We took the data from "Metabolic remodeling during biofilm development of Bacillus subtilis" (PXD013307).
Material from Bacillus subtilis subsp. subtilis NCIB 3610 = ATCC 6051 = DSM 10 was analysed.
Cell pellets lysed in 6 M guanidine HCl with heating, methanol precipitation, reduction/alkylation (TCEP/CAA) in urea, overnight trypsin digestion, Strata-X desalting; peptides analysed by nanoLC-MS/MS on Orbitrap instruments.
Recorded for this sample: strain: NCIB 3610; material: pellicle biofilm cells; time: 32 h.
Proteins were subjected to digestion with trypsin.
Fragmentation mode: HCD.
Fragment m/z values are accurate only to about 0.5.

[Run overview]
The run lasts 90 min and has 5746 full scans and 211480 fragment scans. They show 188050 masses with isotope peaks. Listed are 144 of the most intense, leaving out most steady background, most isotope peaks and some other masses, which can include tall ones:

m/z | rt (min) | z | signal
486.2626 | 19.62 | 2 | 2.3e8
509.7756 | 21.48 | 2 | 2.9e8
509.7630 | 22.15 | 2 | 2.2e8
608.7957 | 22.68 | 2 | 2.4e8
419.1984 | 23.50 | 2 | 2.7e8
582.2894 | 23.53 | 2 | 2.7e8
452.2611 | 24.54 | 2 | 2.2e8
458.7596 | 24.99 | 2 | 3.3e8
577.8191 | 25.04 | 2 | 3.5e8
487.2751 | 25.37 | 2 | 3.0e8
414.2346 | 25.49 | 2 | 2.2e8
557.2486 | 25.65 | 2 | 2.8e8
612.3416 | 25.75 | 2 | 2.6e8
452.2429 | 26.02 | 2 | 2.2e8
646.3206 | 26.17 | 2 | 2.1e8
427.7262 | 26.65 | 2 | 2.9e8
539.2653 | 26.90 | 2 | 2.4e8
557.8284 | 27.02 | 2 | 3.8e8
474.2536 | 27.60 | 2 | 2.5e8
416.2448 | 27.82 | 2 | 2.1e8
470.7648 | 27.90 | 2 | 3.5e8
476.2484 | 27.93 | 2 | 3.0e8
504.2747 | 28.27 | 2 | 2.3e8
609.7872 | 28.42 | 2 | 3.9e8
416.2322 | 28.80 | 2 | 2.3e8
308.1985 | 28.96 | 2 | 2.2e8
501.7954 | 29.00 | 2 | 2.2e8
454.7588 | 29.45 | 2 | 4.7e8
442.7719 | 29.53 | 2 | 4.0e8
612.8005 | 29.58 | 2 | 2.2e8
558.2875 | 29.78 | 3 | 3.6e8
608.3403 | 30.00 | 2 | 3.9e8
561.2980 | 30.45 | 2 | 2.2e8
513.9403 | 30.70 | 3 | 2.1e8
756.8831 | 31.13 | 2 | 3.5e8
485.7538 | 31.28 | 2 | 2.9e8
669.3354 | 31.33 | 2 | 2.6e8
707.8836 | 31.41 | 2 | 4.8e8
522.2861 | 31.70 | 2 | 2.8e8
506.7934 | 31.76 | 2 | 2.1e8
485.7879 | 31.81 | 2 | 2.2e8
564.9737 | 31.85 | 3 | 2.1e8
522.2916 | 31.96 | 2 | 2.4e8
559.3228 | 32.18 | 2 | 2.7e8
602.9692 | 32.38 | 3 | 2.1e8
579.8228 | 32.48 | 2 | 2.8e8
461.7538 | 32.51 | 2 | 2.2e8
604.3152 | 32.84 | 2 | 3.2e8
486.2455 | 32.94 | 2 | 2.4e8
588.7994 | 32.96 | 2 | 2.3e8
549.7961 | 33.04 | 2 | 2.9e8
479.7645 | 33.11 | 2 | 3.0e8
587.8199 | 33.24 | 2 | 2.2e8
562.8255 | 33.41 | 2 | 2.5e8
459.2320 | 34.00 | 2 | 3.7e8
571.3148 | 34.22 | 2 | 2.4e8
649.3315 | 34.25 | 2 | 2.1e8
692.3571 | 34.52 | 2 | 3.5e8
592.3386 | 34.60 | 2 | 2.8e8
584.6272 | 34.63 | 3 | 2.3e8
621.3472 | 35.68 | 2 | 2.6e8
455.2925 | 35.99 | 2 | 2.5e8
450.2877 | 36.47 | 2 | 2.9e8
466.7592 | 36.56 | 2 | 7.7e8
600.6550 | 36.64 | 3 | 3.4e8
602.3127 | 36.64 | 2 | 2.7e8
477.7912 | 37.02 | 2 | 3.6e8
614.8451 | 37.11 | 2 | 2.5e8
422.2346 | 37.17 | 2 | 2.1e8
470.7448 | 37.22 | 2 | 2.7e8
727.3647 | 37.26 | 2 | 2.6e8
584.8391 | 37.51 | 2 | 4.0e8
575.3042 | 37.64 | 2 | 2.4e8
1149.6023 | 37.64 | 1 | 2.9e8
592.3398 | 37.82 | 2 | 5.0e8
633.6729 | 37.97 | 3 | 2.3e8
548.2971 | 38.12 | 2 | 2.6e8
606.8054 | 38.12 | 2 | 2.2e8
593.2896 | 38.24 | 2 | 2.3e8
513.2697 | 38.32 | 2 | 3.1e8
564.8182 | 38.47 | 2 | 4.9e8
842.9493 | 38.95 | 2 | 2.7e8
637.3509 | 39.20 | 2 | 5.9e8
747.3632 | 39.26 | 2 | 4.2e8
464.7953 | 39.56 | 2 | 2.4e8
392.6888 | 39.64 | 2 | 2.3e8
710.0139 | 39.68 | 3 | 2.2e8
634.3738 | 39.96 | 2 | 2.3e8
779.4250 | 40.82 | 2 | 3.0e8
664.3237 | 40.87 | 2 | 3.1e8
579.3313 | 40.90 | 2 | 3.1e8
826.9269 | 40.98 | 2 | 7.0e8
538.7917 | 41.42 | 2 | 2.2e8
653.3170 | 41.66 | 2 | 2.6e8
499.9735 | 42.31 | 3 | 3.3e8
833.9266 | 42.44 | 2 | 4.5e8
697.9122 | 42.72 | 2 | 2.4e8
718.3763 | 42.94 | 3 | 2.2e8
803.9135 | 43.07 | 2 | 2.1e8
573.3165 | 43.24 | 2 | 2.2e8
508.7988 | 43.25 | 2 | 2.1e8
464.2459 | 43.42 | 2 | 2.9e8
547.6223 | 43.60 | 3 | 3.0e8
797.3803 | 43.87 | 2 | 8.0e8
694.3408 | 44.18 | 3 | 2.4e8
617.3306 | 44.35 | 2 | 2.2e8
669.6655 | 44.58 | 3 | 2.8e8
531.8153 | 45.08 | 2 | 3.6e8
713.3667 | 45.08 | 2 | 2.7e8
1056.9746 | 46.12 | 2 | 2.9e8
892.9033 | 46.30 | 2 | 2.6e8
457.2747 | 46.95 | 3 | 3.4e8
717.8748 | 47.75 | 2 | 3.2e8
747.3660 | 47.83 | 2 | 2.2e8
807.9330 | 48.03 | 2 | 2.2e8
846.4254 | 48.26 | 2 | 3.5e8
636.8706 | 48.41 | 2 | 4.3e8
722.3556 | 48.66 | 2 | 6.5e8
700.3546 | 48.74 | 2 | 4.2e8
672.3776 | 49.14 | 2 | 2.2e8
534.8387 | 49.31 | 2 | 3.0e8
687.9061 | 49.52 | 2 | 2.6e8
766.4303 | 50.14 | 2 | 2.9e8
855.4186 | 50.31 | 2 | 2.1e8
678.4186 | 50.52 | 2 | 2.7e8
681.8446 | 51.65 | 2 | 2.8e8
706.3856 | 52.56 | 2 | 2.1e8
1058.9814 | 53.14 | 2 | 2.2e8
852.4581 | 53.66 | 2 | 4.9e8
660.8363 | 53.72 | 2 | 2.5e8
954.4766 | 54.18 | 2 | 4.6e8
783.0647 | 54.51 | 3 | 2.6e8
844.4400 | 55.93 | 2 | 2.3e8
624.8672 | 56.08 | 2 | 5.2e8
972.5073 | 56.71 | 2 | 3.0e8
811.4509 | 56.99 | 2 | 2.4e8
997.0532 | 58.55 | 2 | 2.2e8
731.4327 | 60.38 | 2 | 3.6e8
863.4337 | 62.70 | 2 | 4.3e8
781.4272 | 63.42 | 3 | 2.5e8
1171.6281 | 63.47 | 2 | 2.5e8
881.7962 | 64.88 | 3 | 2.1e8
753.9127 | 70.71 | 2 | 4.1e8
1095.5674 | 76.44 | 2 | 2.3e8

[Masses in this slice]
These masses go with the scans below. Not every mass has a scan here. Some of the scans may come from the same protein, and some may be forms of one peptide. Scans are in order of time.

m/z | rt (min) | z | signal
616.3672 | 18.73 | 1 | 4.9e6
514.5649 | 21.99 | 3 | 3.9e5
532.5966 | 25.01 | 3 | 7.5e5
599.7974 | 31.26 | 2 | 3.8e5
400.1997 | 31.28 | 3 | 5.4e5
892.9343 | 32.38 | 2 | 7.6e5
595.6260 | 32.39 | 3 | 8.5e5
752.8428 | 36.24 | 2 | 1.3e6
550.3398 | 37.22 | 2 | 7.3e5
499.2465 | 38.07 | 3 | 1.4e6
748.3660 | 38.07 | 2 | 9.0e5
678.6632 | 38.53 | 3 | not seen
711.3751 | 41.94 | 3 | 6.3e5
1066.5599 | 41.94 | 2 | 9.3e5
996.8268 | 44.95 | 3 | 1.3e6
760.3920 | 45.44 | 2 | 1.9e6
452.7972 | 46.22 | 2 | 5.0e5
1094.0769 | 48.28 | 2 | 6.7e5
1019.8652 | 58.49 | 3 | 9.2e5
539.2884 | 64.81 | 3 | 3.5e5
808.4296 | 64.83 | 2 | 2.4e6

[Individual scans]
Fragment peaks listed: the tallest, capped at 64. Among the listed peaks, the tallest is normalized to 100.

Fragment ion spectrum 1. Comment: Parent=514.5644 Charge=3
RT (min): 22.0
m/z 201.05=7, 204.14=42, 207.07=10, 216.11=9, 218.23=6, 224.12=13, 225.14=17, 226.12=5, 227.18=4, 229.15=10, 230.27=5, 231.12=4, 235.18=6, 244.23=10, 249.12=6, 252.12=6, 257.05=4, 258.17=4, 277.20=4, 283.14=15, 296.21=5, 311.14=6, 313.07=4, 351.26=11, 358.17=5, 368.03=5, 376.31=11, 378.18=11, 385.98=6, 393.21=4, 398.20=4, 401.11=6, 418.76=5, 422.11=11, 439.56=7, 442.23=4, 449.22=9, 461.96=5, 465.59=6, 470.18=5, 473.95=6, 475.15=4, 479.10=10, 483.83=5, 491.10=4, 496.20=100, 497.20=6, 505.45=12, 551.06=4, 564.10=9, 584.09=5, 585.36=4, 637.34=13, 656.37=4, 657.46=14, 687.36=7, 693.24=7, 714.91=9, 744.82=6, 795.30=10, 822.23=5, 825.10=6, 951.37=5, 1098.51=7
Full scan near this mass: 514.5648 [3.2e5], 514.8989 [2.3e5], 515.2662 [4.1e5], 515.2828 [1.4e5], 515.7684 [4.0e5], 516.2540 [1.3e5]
Identified fragments: 218.23 [y2 +AK], 378.18 [y3 +C[+57.0215]], 449.22 [y4 +A], 225.14 [y4^2], 564.10 [y5 +D], 693.24 [y6 +E], 822.23 [y7 +E], 951.37 [y8 +E], 1098.51 [y9 +F], 657.46 [y11^2 +SK], 714.91 [y12^2 +D], 229.15 [b2 +LD], 296.21 [b5^2 +SKF]
Candidate sequences:
1. LDSKFEEEDAC[+57.0215]AK | 99%
From: Putative prophage capsid protein XkdG (xkdG, P54327)

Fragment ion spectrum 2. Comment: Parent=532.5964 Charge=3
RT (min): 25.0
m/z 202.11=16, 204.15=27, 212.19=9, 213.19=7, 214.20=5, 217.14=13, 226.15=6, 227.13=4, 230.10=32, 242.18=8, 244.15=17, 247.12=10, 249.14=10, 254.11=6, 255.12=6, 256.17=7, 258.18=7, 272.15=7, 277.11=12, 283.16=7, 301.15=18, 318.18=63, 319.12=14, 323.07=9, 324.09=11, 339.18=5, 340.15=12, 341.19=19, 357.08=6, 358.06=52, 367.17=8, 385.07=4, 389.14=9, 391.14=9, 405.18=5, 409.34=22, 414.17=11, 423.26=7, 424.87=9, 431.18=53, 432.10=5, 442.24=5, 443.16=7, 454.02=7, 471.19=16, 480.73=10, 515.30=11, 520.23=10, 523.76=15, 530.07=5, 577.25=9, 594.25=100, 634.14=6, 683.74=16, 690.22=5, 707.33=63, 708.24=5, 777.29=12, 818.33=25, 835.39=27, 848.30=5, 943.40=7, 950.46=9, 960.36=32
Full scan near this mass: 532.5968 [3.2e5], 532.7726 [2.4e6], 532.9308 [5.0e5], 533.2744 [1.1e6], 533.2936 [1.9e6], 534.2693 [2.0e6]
Identified fragments: 423.26 [y3 +FEK], 212.19 [y3^2], 340.15 [y5^2 +QK], 341.19 [b3 +VIQ], 358.06 [b6^2 +MEN], 258.18 [y2-18], 405.18 [y3-18], 324.09 [b3-17]
Candidate sequences:
1. VIQMENDSQKFEK | 85%
From: Putative prophage capsid protein XkdG (xkdG, P54327)

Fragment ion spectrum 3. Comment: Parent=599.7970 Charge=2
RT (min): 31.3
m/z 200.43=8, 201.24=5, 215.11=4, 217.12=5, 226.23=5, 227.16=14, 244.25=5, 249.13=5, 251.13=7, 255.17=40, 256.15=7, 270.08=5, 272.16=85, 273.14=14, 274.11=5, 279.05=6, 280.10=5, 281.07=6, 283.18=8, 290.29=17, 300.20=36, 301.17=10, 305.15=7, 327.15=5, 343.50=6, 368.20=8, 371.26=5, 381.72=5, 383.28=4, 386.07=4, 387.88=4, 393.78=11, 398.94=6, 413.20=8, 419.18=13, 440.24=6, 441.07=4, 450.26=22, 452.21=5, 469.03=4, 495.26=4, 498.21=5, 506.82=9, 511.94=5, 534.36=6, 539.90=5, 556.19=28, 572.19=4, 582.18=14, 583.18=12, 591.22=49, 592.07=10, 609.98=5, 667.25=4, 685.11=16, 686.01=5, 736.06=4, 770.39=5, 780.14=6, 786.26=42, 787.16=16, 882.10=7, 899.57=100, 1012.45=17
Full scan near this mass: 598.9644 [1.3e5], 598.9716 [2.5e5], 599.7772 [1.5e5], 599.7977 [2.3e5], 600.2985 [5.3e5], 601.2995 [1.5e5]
Identified fragments: 290.29 [y2 +DR], 419.18 [y3 +E], 556.19 [y4 +H], 685.11 [y5 +E], 786.26 [y6 +T], 393.78 [y6^2], 899.57 [y7 +L], 450.26 [y7^2], 1012.45 [y8 +L], 506.82 [y8^2], 300.20 [b2 +WL], 413.20 [b3 +L], 667.25 [y5-18], 272.16 [a2], 591.22 [prec-18^2], 686.01 [y5 M+1], 787.16 [y6 M+1]
Candidate sequences:
1. WLLTEHEDR | 99%
From: Putative 8-oxo-dGTP diphosphatase YtkD (ytkD, O35013)

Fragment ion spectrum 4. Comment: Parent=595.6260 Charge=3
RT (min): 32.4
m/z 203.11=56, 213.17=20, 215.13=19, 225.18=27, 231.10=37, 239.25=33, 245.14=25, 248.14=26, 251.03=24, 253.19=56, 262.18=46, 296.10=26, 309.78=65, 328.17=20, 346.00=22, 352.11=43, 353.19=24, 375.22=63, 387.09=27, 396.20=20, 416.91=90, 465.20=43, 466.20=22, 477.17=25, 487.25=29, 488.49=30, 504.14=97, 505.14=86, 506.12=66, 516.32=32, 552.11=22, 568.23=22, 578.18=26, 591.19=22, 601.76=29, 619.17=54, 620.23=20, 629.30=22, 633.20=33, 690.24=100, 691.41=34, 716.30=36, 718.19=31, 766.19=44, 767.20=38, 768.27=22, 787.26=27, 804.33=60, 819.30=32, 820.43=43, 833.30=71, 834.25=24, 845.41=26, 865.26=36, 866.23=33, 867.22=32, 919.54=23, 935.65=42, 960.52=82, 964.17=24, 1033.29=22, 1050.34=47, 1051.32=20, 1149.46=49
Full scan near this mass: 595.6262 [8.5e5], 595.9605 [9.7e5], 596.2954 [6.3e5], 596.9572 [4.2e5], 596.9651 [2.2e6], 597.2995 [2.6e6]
Identified fragments: 262.18 [y2 +SR], 375.22 [y3 +L], 504.14 [y4 +E], 633.20 [y5 +E], 690.24 [y6 +G], 804.33 [y7 +N], 1050.34 [y9 +DM], 1149.46 [y10 +V], 245.14 [y2-17], 487.25 [y4-17], 787.26 [y7-17], 568.23 [b11-17^2 or b11-18^2], 691.41 [y6 M+1], 1051.32 [y9 M+1]
Candidate sequences:
1. QAVSHIVDMNGEELSR | 99%
From: Putative prophage capsid protein XkdG (xkdG, P54327)

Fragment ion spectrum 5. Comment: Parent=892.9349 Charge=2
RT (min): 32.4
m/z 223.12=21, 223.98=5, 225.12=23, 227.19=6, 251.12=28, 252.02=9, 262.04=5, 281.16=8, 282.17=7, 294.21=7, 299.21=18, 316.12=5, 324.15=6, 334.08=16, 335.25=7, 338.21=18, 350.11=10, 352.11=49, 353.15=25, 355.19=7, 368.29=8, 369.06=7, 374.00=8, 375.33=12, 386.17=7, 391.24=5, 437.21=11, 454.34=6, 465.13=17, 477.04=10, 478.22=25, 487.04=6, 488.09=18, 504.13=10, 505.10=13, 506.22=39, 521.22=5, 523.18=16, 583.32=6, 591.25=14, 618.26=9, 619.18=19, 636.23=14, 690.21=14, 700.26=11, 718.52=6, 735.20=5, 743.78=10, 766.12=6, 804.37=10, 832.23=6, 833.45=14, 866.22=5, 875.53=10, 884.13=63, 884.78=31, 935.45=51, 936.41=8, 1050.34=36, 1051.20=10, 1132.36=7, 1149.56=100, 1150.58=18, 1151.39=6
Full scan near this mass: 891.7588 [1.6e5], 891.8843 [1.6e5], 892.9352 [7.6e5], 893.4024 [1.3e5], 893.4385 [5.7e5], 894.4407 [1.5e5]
The same neutral mass as scan 4, in a different charge state and at about the same time. The peaks in common include that scan's y2, y3, y4, y6, y7, y9 and y10.
Identified fragments: 262.04 [y2 +SR], 375.33 [y3 +L], 504.13 [y4 +E], 690.21 [y6 +GE], 804.37 [y7 +N], 935.45 [y8 +M], 1050.34 [y9 +D], 1149.56 [y10 +V], 700.26 [y12^2 +HI], 743.78 [y13^2 +S], 299.21 [b3 +QAV], 386.17 [b4 +S], 523.18 [b5 +H], 636.23 [b6 +I], 735.20 [b7 +V], 487.04 [y4-17], 1132.36 [y10-17], 281.16 [b3-18], 505.10 [b5-18], 506.22 [b5-17], 618.26 [b6-18], 619.18 [b6-17], 832.23 [b8-18], 833.45 [b8-17], 884.13 [prec-18^2], 884.78 [prec-17^2], 936.41 [y8 M+1], 1051.20 [y9 M+1], 1150.58 [y10 M+1]
Candidate sequences:
1. QAVSHIVDMNGEELSR | 99%
From: Putative prophage capsid protein XkdG (xkdG, P54327)

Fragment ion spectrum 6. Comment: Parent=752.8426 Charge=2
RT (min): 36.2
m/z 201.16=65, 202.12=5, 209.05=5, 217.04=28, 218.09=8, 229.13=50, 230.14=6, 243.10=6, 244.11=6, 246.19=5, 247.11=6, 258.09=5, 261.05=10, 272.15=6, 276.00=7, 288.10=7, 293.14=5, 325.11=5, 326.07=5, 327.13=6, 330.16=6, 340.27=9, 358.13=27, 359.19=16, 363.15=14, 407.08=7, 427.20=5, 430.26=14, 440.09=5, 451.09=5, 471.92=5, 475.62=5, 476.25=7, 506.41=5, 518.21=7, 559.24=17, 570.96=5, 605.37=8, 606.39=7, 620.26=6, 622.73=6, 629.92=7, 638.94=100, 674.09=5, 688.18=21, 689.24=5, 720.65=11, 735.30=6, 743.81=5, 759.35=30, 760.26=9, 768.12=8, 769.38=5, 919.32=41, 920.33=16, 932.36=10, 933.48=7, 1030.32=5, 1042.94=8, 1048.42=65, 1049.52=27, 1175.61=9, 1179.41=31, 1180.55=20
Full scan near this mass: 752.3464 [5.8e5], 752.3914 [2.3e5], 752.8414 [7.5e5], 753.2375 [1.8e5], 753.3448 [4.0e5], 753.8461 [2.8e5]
Identified fragments: 288.10 [y2 +LR], 359.19 [y3 +A], 430.26 [y4 +A], 559.24 [y5 +E], 688.18 [y6 +E], 759.35 [y7 +A], 919.32 [y8 +C[+57.0215]], 1048.42 [y9 +E], 1179.41 [y10 +M], 638.94 [y11^2 +P], 229.13 [b2 +VE], 326.07 [b3 +P], 1030.32 [y9-18], 201.16 [a2], 743.81 [prec-18^2], 689.24 [y6 M+1], 760.26 [y7 M+1], 920.33 [y8 M+1], 1049.52 [y9 M+1], 1180.55 [y10 M+1]
Candidate sequences:
1. VEPMEC[+57.0215]AEEAALR | 99%
From: Putative 8-oxo-dGTP diphosphatase YtkD (ytkD, O35013)

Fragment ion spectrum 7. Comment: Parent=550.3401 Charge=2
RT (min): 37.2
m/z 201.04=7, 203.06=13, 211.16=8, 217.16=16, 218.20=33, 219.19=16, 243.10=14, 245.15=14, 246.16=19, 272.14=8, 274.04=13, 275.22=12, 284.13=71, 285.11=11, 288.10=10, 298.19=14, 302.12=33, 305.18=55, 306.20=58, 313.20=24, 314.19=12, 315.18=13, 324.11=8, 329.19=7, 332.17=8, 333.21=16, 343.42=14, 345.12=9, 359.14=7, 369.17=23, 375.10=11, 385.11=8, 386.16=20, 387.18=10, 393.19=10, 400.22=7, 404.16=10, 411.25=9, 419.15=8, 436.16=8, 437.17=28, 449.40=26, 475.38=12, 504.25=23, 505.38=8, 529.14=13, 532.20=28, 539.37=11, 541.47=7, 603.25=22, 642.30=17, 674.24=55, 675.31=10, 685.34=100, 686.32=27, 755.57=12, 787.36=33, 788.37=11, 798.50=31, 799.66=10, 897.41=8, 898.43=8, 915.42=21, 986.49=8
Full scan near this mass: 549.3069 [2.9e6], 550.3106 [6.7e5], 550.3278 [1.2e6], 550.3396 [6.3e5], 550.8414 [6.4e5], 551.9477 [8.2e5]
Identified fragments: 475.38 [y4], 685.34 [y6 +PI], 343.42 [y6^2], 798.50 [y7 +L], 400.22 [y7^2], 897.41 [y8 +V], 449.40 [y8^2], 203.06 [b2 +DS], 302.12 [b3 +V], 284.13 [b3-18], 274.04 [a3], 541.47 [prec-18^2], 686.32 [y6 M+1], 799.66 [y7 M+1]
Candidate sequences:
1. DSVLPISLKK | 99%
From: Putative 8-oxo-dGTP diphosphatase YtkD (ytkD, O35013)

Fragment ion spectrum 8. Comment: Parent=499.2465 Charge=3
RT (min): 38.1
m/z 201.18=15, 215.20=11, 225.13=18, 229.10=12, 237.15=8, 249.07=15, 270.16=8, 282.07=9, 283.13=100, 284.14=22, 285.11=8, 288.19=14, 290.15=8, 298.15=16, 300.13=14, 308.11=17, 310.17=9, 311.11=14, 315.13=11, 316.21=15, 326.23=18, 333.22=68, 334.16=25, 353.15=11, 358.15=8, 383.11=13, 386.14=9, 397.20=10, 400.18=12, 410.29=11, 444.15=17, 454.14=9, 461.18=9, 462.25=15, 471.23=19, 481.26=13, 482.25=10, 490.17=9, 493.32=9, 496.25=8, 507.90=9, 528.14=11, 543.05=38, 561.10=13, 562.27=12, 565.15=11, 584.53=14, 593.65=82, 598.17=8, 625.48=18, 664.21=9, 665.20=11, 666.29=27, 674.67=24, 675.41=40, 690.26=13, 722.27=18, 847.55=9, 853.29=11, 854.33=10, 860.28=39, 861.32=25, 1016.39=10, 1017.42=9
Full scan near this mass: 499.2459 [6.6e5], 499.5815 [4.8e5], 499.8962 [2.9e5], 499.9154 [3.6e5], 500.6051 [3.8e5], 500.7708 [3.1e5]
Identified fragments: 333.22 [y2 +WK], 462.25 [y3 +E], 561.10 [y4 +V], 690.26 [y5 +E], 860.28 [y7 +GL], 543.05 [y9^2 +SH], 593.65 [y10^2 +T], 311.11 [b2 +FY], 315.13 [y2-18], 481.26 [b4-18], 283.13 [a2], 493.32 [prec-18^3], 861.32 [y7 M+1]
Candidate sequences:
1. FYTSHGLEVEWK | 99%
From: Putative prophage capsid protein XkdG (xkdG, P54327)

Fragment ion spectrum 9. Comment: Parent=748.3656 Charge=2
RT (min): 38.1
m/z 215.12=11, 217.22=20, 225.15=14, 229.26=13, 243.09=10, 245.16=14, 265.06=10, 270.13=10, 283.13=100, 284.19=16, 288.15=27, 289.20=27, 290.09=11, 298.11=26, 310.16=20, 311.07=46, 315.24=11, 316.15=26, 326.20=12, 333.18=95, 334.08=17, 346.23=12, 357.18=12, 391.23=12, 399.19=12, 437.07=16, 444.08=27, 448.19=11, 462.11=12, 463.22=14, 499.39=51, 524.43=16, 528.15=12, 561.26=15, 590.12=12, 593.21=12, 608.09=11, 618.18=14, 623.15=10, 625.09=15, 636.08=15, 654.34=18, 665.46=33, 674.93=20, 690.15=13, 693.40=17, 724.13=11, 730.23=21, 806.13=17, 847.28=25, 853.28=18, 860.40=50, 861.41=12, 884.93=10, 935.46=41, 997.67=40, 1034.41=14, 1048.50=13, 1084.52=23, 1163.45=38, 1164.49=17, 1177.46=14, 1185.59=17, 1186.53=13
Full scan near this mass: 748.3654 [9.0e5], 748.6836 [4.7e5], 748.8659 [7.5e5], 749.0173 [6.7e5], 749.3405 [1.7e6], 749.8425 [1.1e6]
Same neutral mass as scan 8, at another charge and at about the same time. The peaks in common include that scan's b2, y2, y3, y4, y5 and y7.
Identified fragments: 333.18 [y2 +WK], 462.11 [y3 +E], 561.26 [y4 +V], 690.15 [y5 +E], 860.40 [y7 +GL], 997.67 [y8 +H], 1084.52 [y9 +S], 1185.59 [y10 +T], 674.93 [y11^2 +Y], 311.07 [b2 +FY], 636.08 [b5 +TSH], 693.40 [b6 +G], 935.46 [b8 +LE], 1034.41 [b9 +V], 1163.45 [b10 +E], 315.24 [y2-18], 316.15 [y2-17], 618.18 [b5-18], 283.13 [a2], 499.39 [b4 or y8^2], 861.41 [y7 M+1], 1164.49 [b10 M+1], 1186.53 [y10 M+1]
Candidate sequences:
1. FYTSHGLEVEWK | 99%
From: Putative prophage capsid protein XkdG (xkdG, P54327)

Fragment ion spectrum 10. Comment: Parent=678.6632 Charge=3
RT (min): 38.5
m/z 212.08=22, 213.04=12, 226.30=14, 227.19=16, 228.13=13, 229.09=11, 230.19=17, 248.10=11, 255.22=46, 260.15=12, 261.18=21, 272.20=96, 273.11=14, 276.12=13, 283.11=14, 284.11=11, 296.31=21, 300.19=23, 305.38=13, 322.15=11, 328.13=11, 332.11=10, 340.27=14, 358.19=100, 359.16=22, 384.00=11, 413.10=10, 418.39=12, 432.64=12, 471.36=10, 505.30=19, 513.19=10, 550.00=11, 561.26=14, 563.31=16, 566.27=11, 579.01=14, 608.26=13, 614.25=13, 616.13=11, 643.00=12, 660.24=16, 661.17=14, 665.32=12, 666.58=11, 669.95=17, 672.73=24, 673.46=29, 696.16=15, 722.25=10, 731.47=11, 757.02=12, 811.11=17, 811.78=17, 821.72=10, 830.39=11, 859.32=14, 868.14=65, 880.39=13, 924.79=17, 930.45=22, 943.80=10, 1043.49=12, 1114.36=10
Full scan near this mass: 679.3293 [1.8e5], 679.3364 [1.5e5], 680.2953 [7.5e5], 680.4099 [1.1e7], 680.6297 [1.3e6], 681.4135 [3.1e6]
Against scan 3, this peptide measures about 835.39 Da heavier. Recurring here: that scan's b2. Moved by the same mass, divided by the ion's charge: scan 3's y7^2 to 868.14 (y15^2 here), y8^2 to 924.79 (y16^2 here).
Identified fragments: 261.18 [y3 +GGK], 358.19 [y4 +P], 505.30 [y5 +F], 563.31 [y10^2], 868.14 [y15^2], 924.79 [y16^2 +L], 300.19 [b2 +WL], 272.20 [a2], 672.73 [prec-18^3], 359.16 [y4 M+1]
Candidate sequences:
1. WLLTEHEDRGYEFPGGK | 99%
From: Putative 8-oxo-dGTP diphosphatase YtkD (ytkD, O35013)

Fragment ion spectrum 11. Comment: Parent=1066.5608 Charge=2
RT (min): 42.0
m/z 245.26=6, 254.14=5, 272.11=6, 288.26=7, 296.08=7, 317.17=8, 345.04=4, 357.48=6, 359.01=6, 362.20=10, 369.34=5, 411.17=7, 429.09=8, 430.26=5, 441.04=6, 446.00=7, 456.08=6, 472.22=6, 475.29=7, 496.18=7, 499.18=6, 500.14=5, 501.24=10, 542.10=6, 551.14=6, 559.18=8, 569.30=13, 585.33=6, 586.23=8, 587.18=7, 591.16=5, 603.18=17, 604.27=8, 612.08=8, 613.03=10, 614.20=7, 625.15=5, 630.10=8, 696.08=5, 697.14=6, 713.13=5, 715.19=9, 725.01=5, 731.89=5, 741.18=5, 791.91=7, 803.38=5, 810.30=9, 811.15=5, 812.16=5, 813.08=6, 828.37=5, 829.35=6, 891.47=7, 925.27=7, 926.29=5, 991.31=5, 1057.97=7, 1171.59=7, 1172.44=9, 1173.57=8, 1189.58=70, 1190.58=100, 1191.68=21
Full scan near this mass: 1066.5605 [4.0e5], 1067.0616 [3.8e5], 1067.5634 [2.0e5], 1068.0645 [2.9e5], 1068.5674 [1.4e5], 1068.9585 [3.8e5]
Identified fragments: 362.20 [y3 +NTK], 475.29 [y4 +L], 603.18 [y5 +Q], 803.38 [y7 +TV], 1189.58 [y11], 272.11 [b3 +ALS], 501.24 [b5 +ND], 630.10 [b6 +E], 345.04 [y3-17], 585.33 [y5-18], 1171.59 [y11-18], 1172.44 [y11-17], 254.14 [b3-18], 612.08 [b6-18], 613.03 [b6-17], 925.27 [b9-18], 715.19 [a7], 586.23 [y5-17 or y11-18^2], 604.27 [y5 M+1], 1173.57 [y11-17 M+1]
Candidate sequences:
1. ALSNDELTVPTTSTVQLNTK | 90%
From: Putative prophage capsid protein XkdG (xkdG, P54327)

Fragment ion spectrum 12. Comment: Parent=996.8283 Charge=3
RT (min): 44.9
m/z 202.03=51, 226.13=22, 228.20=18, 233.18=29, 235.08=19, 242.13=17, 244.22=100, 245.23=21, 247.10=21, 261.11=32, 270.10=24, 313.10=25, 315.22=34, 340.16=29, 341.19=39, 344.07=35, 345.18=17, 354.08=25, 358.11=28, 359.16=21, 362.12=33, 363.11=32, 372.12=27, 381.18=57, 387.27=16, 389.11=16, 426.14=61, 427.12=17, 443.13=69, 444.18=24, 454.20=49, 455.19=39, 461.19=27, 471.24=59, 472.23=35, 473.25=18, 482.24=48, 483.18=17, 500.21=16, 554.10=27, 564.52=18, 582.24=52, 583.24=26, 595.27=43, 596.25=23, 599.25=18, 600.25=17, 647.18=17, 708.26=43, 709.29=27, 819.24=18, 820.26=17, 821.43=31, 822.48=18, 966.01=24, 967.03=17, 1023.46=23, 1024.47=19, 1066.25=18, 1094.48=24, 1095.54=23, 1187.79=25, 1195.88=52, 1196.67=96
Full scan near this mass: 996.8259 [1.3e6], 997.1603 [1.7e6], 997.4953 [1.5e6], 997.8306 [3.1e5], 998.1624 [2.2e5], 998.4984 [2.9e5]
Identified fragments: 244.22 [y2 +PK], 381.18 [y3 +H], 482.24 [y4 +T], 595.27 [y5 +L], 708.26 [y6 +I], 821.43 [y7 +I], 1023.46 [y9 +SD], 1094.48 [y10 +A], 1195.88 [y22^2], 358.11 [b4], 471.24 [b5 +I], 599.25 [b6 +Q], 340.16 [b4-18], 454.20 [b5-17], 226.13 [b3-18 or y2-18], 582.24 [y16^3 or b6-17], 483.18 [y4 M+1], 822.48 [y7 M+1]
Candidate sequences:
1. GVSNIQPYTVGEGDAQYDASDIILTHPK | 90%
From: Putative prophage capsid protein XkdG (xkdG, P54327)

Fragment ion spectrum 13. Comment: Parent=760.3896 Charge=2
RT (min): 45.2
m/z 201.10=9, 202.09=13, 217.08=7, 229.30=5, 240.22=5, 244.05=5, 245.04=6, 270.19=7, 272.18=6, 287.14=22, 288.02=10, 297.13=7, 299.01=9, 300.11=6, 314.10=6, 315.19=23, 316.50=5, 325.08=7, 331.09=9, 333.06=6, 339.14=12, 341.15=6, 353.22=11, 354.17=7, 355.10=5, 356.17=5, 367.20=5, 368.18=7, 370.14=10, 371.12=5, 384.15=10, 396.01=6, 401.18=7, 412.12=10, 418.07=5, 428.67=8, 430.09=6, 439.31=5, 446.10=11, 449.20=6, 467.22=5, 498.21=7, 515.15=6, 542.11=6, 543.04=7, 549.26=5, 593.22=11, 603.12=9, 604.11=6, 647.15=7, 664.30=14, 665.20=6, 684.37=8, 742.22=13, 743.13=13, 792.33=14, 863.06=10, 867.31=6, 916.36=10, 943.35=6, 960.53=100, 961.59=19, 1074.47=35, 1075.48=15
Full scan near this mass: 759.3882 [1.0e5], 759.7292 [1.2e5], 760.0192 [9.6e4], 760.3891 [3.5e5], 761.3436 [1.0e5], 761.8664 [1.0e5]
Identified fragments: 593.22 [y5], 664.30 [y6 +A], 792.33 [y7 +Q], 960.53 [y9 +PA], 1074.47 [y10 +N], 603.12 [y11^2 +M], 202.09 [b3 +SGG], 315.19 [b4 +L], 446.10 [b5 +M], 270.19 [y2-18], 943.35 [y9-17], 297.13 [b4-18], 542.11 [b6-18], 543.04 [b6-17], 287.14 [a4], 665.20 [y6 M+1], 961.59 [y9 M+1], 1075.48 [y10 M+1]
Candidate sequences:
1. SGGLMNPAQASAFIR | 99%
From: Putative prophage capsid protein XkdG (xkdG, P54327)

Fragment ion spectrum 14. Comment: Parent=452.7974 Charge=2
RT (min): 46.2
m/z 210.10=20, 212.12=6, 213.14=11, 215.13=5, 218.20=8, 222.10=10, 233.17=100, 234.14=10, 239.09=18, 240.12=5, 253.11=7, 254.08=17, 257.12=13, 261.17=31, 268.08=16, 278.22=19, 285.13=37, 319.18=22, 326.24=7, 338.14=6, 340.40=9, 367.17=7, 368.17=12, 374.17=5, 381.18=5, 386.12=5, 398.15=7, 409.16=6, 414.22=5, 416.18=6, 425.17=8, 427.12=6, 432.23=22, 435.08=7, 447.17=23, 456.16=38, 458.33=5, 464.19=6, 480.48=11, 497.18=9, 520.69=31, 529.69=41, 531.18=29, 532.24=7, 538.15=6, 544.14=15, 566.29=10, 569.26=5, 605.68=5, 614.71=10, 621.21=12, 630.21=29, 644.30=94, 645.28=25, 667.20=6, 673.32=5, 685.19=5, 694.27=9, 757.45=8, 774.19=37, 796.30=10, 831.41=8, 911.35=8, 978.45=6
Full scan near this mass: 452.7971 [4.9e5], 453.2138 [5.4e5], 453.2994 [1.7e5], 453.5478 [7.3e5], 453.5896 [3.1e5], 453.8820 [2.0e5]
Identified fragments: 218.20 [y2 +AK], 319.18 [y3 +T], 432.23 [y4 +L], 531.18 [y5 +V], 644.30 [y6 +I], 757.45 [y7 +I], 261.17 [b2 +FI], 374.17 [b3 +I], 414.22 [y4-18], 233.17 [a2], 532.24 [y5 M+1], 645.28 [y6 M+1]
Candidate sequences:
1. FIIVLTAK | 99%
From: Putative prophage capsid protein XkdG (xkdG, P54327) (or a close relative)

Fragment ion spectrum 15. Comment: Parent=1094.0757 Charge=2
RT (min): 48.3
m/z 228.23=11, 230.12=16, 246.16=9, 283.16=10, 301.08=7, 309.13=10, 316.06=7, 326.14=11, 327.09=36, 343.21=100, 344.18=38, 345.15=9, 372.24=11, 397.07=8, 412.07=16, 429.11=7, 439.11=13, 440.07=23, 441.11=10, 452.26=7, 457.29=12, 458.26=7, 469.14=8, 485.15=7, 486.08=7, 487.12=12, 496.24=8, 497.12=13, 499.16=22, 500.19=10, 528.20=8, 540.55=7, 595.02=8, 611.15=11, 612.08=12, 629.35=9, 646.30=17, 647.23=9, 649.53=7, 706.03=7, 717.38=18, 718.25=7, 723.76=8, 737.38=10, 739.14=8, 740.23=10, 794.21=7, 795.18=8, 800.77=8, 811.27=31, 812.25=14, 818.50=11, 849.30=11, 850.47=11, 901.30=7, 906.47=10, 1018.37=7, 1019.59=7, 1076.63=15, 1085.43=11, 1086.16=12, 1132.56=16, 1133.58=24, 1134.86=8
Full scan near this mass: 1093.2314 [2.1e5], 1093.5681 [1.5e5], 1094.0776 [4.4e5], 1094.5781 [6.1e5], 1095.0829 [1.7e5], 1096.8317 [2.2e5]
Identified fragments: 246.16 [y2 +VK], 343.21 [y3 +P], 499.16 [y5 +GV], 646.30 [y6 +F], 717.38 [y7 +A], 818.50 [y8 +T], 1132.56 [y12], 230.12 [b2 +QT], 457.29 [b4 +NL], 228.23 [y2-18], 327.09 [b3-17], 439.11 [b4-18], 496.24 [b5-18], 497.12 [b5-17], 611.15 [b6-18], 740.23 [b7-17], 811.27 [b8-17], 316.06 [a3], 429.11 [a4], 326.14 [b3-18 or y3-17], 629.35 [b6 or y6-17], 500.19 [y5 M+1], 647.23 [y6 M+1], 718.25 [y7 M+1], 812.25 [b8-17 M+1]
Candidate sequences:
1. QTNLGDQAVQGGLSTAFGVPVK | 99%
From: Putative prophage capsid protein XkdG (xkdG, P54327)

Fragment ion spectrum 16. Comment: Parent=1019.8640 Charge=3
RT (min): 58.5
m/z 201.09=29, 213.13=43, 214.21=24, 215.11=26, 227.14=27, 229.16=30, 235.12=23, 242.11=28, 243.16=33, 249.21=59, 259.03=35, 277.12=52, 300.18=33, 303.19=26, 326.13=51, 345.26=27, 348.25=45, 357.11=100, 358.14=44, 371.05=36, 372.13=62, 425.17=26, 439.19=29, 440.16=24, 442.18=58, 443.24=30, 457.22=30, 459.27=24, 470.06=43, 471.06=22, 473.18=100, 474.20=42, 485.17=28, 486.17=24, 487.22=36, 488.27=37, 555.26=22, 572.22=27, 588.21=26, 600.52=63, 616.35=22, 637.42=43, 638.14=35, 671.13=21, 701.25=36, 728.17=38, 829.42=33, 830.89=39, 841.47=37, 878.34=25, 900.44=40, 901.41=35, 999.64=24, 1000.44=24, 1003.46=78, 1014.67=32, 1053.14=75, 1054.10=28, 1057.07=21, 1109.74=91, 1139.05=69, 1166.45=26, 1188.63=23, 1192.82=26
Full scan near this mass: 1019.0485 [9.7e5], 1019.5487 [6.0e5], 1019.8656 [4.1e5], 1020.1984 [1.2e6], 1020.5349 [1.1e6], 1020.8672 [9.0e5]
Identified fragments: 303.19 [y2 +RK], 473.18 [y4 +GI], 588.21 [y5 +D], 701.25 [y6 +L], 829.42 [y7 +Q], 900.44 [y8 +A], 637.42 [y11^2 +PYL], 1003.46 [y19^2], 242.11 [b3 +AAV], 357.11 [b4 +D], 470.06 [b5 +I], 728.17 [b7 +EE], 841.47 [b8 +L], 474.20 [y4 M+1]
Candidate sequences:
1. AAVDIEELIVNGDTASADPYLAQLDGIRK | 90%
From: Putative prophage capsid protein XkdG (xkdG, P54327)

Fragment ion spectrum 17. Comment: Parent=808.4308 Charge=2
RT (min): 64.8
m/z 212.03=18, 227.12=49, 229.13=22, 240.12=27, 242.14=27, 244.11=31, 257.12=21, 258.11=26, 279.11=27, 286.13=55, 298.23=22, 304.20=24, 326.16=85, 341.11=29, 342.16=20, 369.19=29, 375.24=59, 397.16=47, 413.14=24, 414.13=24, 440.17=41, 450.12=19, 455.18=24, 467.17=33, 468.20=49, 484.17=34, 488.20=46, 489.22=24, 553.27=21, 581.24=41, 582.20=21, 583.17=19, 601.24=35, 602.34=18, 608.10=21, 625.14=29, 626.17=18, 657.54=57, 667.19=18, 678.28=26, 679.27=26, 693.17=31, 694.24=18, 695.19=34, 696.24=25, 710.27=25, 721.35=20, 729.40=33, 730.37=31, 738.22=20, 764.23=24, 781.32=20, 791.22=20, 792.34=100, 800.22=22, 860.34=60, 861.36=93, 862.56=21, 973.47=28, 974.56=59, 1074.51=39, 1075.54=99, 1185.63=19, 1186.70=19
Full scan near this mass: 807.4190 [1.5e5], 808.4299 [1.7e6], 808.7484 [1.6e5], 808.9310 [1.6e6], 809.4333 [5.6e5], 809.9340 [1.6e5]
Identified fragments: 304.20 [y2 +ER], 375.24 [y3 +A], 488.20 [y4 +L], 601.24 [y5 +I], 729.40 [y6 +Q], 860.34 [y7 +M], 973.47 [y8 +I], 1074.51 [y9 +T], 286.13 [b3 +DGL], 1185.63 [y10-17], 397.16 [b4-17], 625.14 [b6-18], 738.22 [b7-18], 258.11 [a3], 602.34 [y5 M+1]
Candidate sequences:
1. DGLQQTIMQILAER | 98%
From: Putative prophage capsid protein XkdG (xkdG, P54327)

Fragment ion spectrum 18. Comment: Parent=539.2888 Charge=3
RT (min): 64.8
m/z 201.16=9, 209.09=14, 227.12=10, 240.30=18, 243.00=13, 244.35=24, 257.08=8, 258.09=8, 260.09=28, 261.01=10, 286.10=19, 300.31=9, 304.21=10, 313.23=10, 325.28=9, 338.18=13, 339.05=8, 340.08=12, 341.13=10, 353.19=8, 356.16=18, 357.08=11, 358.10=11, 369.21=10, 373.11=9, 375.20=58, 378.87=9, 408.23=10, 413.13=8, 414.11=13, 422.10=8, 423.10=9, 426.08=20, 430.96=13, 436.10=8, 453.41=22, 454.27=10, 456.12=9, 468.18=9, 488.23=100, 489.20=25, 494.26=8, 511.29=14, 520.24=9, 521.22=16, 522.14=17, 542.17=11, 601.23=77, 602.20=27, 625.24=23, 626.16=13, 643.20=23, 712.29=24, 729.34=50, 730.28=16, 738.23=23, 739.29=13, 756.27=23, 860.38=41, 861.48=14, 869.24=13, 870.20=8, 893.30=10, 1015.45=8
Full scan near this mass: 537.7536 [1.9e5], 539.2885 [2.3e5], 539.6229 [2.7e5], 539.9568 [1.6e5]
The same neutral mass as scan 17, at another charge and at about the same time. Recurring here: that scan's b3, y2, y3, y4, y5, y6 and y7.
Identified fragments: 304.21 [y2 +ER], 375.20 [y3 +A], 488.23 [y4 +L], 601.23 [y5 +I], 729.34 [y6 +Q], 860.38 [y7 +M], 430.96 [y7^2], 286.10 [b3 +DGL], 414.11 [b4 +Q], 542.17 [b5 +Q], 643.20 [b6 +T], 756.27 [b7 +I], 378.87 [b7^2], 1015.45 [b9 +MQ], 625.24 [b6-18], 258.09 [a3], 712.29 [y6-17 or b13-18^2], 489.20 [y4 M+1], 602.20 [y5 M+1], 730.28 [y6 M+1], 861.48 [y7 M+1]
Candidate sequences:
1. DGLQQTIMQILAER | 99%
From: Putative prophage capsid protein XkdG (xkdG, P54327)

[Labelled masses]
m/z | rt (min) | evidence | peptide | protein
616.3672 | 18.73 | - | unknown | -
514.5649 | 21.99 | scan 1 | LDSKFEEEDAC[+57.0215]AK | xkdG
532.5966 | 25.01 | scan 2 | VIQMENDSQKFEK | xkdG
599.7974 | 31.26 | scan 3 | WLLTEHEDR | ytkD
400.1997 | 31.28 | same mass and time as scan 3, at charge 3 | WLLTEHEDR | ytkD
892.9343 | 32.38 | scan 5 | QAVSHIVDMNGEELSR | xkdG
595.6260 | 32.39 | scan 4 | QAVSHIVDMNGEELSR | xkdG
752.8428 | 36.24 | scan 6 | VEPMEC[+57.0215]AEEAALR | ytkD
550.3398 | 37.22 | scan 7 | DSVLPISLKK | ytkD
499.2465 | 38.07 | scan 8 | FYTSHGLEVEWK | xkdG
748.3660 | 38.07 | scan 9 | FYTSHGLEVEWK | xkdG
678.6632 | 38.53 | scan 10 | WLLTEHEDRGYEFPGGK | ytkD
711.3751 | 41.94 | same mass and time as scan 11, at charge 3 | ALSNDELTVPTTSTVQLNTK | xkdG
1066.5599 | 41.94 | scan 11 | ALSNDELTVPTTSTVQLNTK | xkdG
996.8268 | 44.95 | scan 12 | GVSNIQPYTVGEGDAQYDASDIILTHPK | xkdG
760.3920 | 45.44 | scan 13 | SGGLMNPAQASAFIR | xkdG
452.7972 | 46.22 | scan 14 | FIIVLTAK | xkdG (or a close relative)
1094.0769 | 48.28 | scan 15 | QTNLGDQAVQGGLSTAFGVPVK | xkdG
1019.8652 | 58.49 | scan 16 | AAVDIEELIVNGDTASADPYLAQLDGIRK | xkdG
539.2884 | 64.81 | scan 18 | DGLQQTIMQILAER | xkdG
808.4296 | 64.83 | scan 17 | DGLQQTIMQILAER | xkdG

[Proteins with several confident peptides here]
- Scans 1, 2, 4, 5, 8, 9, 11, 12, 13, 14, 15, 16, 17 and 18: 11 peptides of Putative prophage capsid protein XkdG (xkdG, P54327). These scans cover residues 19-33, 47-59, 75-94, 114-172, 195-206, 213-262 and 285-305 of its 311 residues. 1 of the peptides could also come from a close relative.
- Scans 3, 6, 7 and 10: 4 peptides of Putative 8-oxo-dGTP diphosphatase YtkD (ytkD, O35013). These scans cover residues 38-67 and 141-150 of its 158 residues.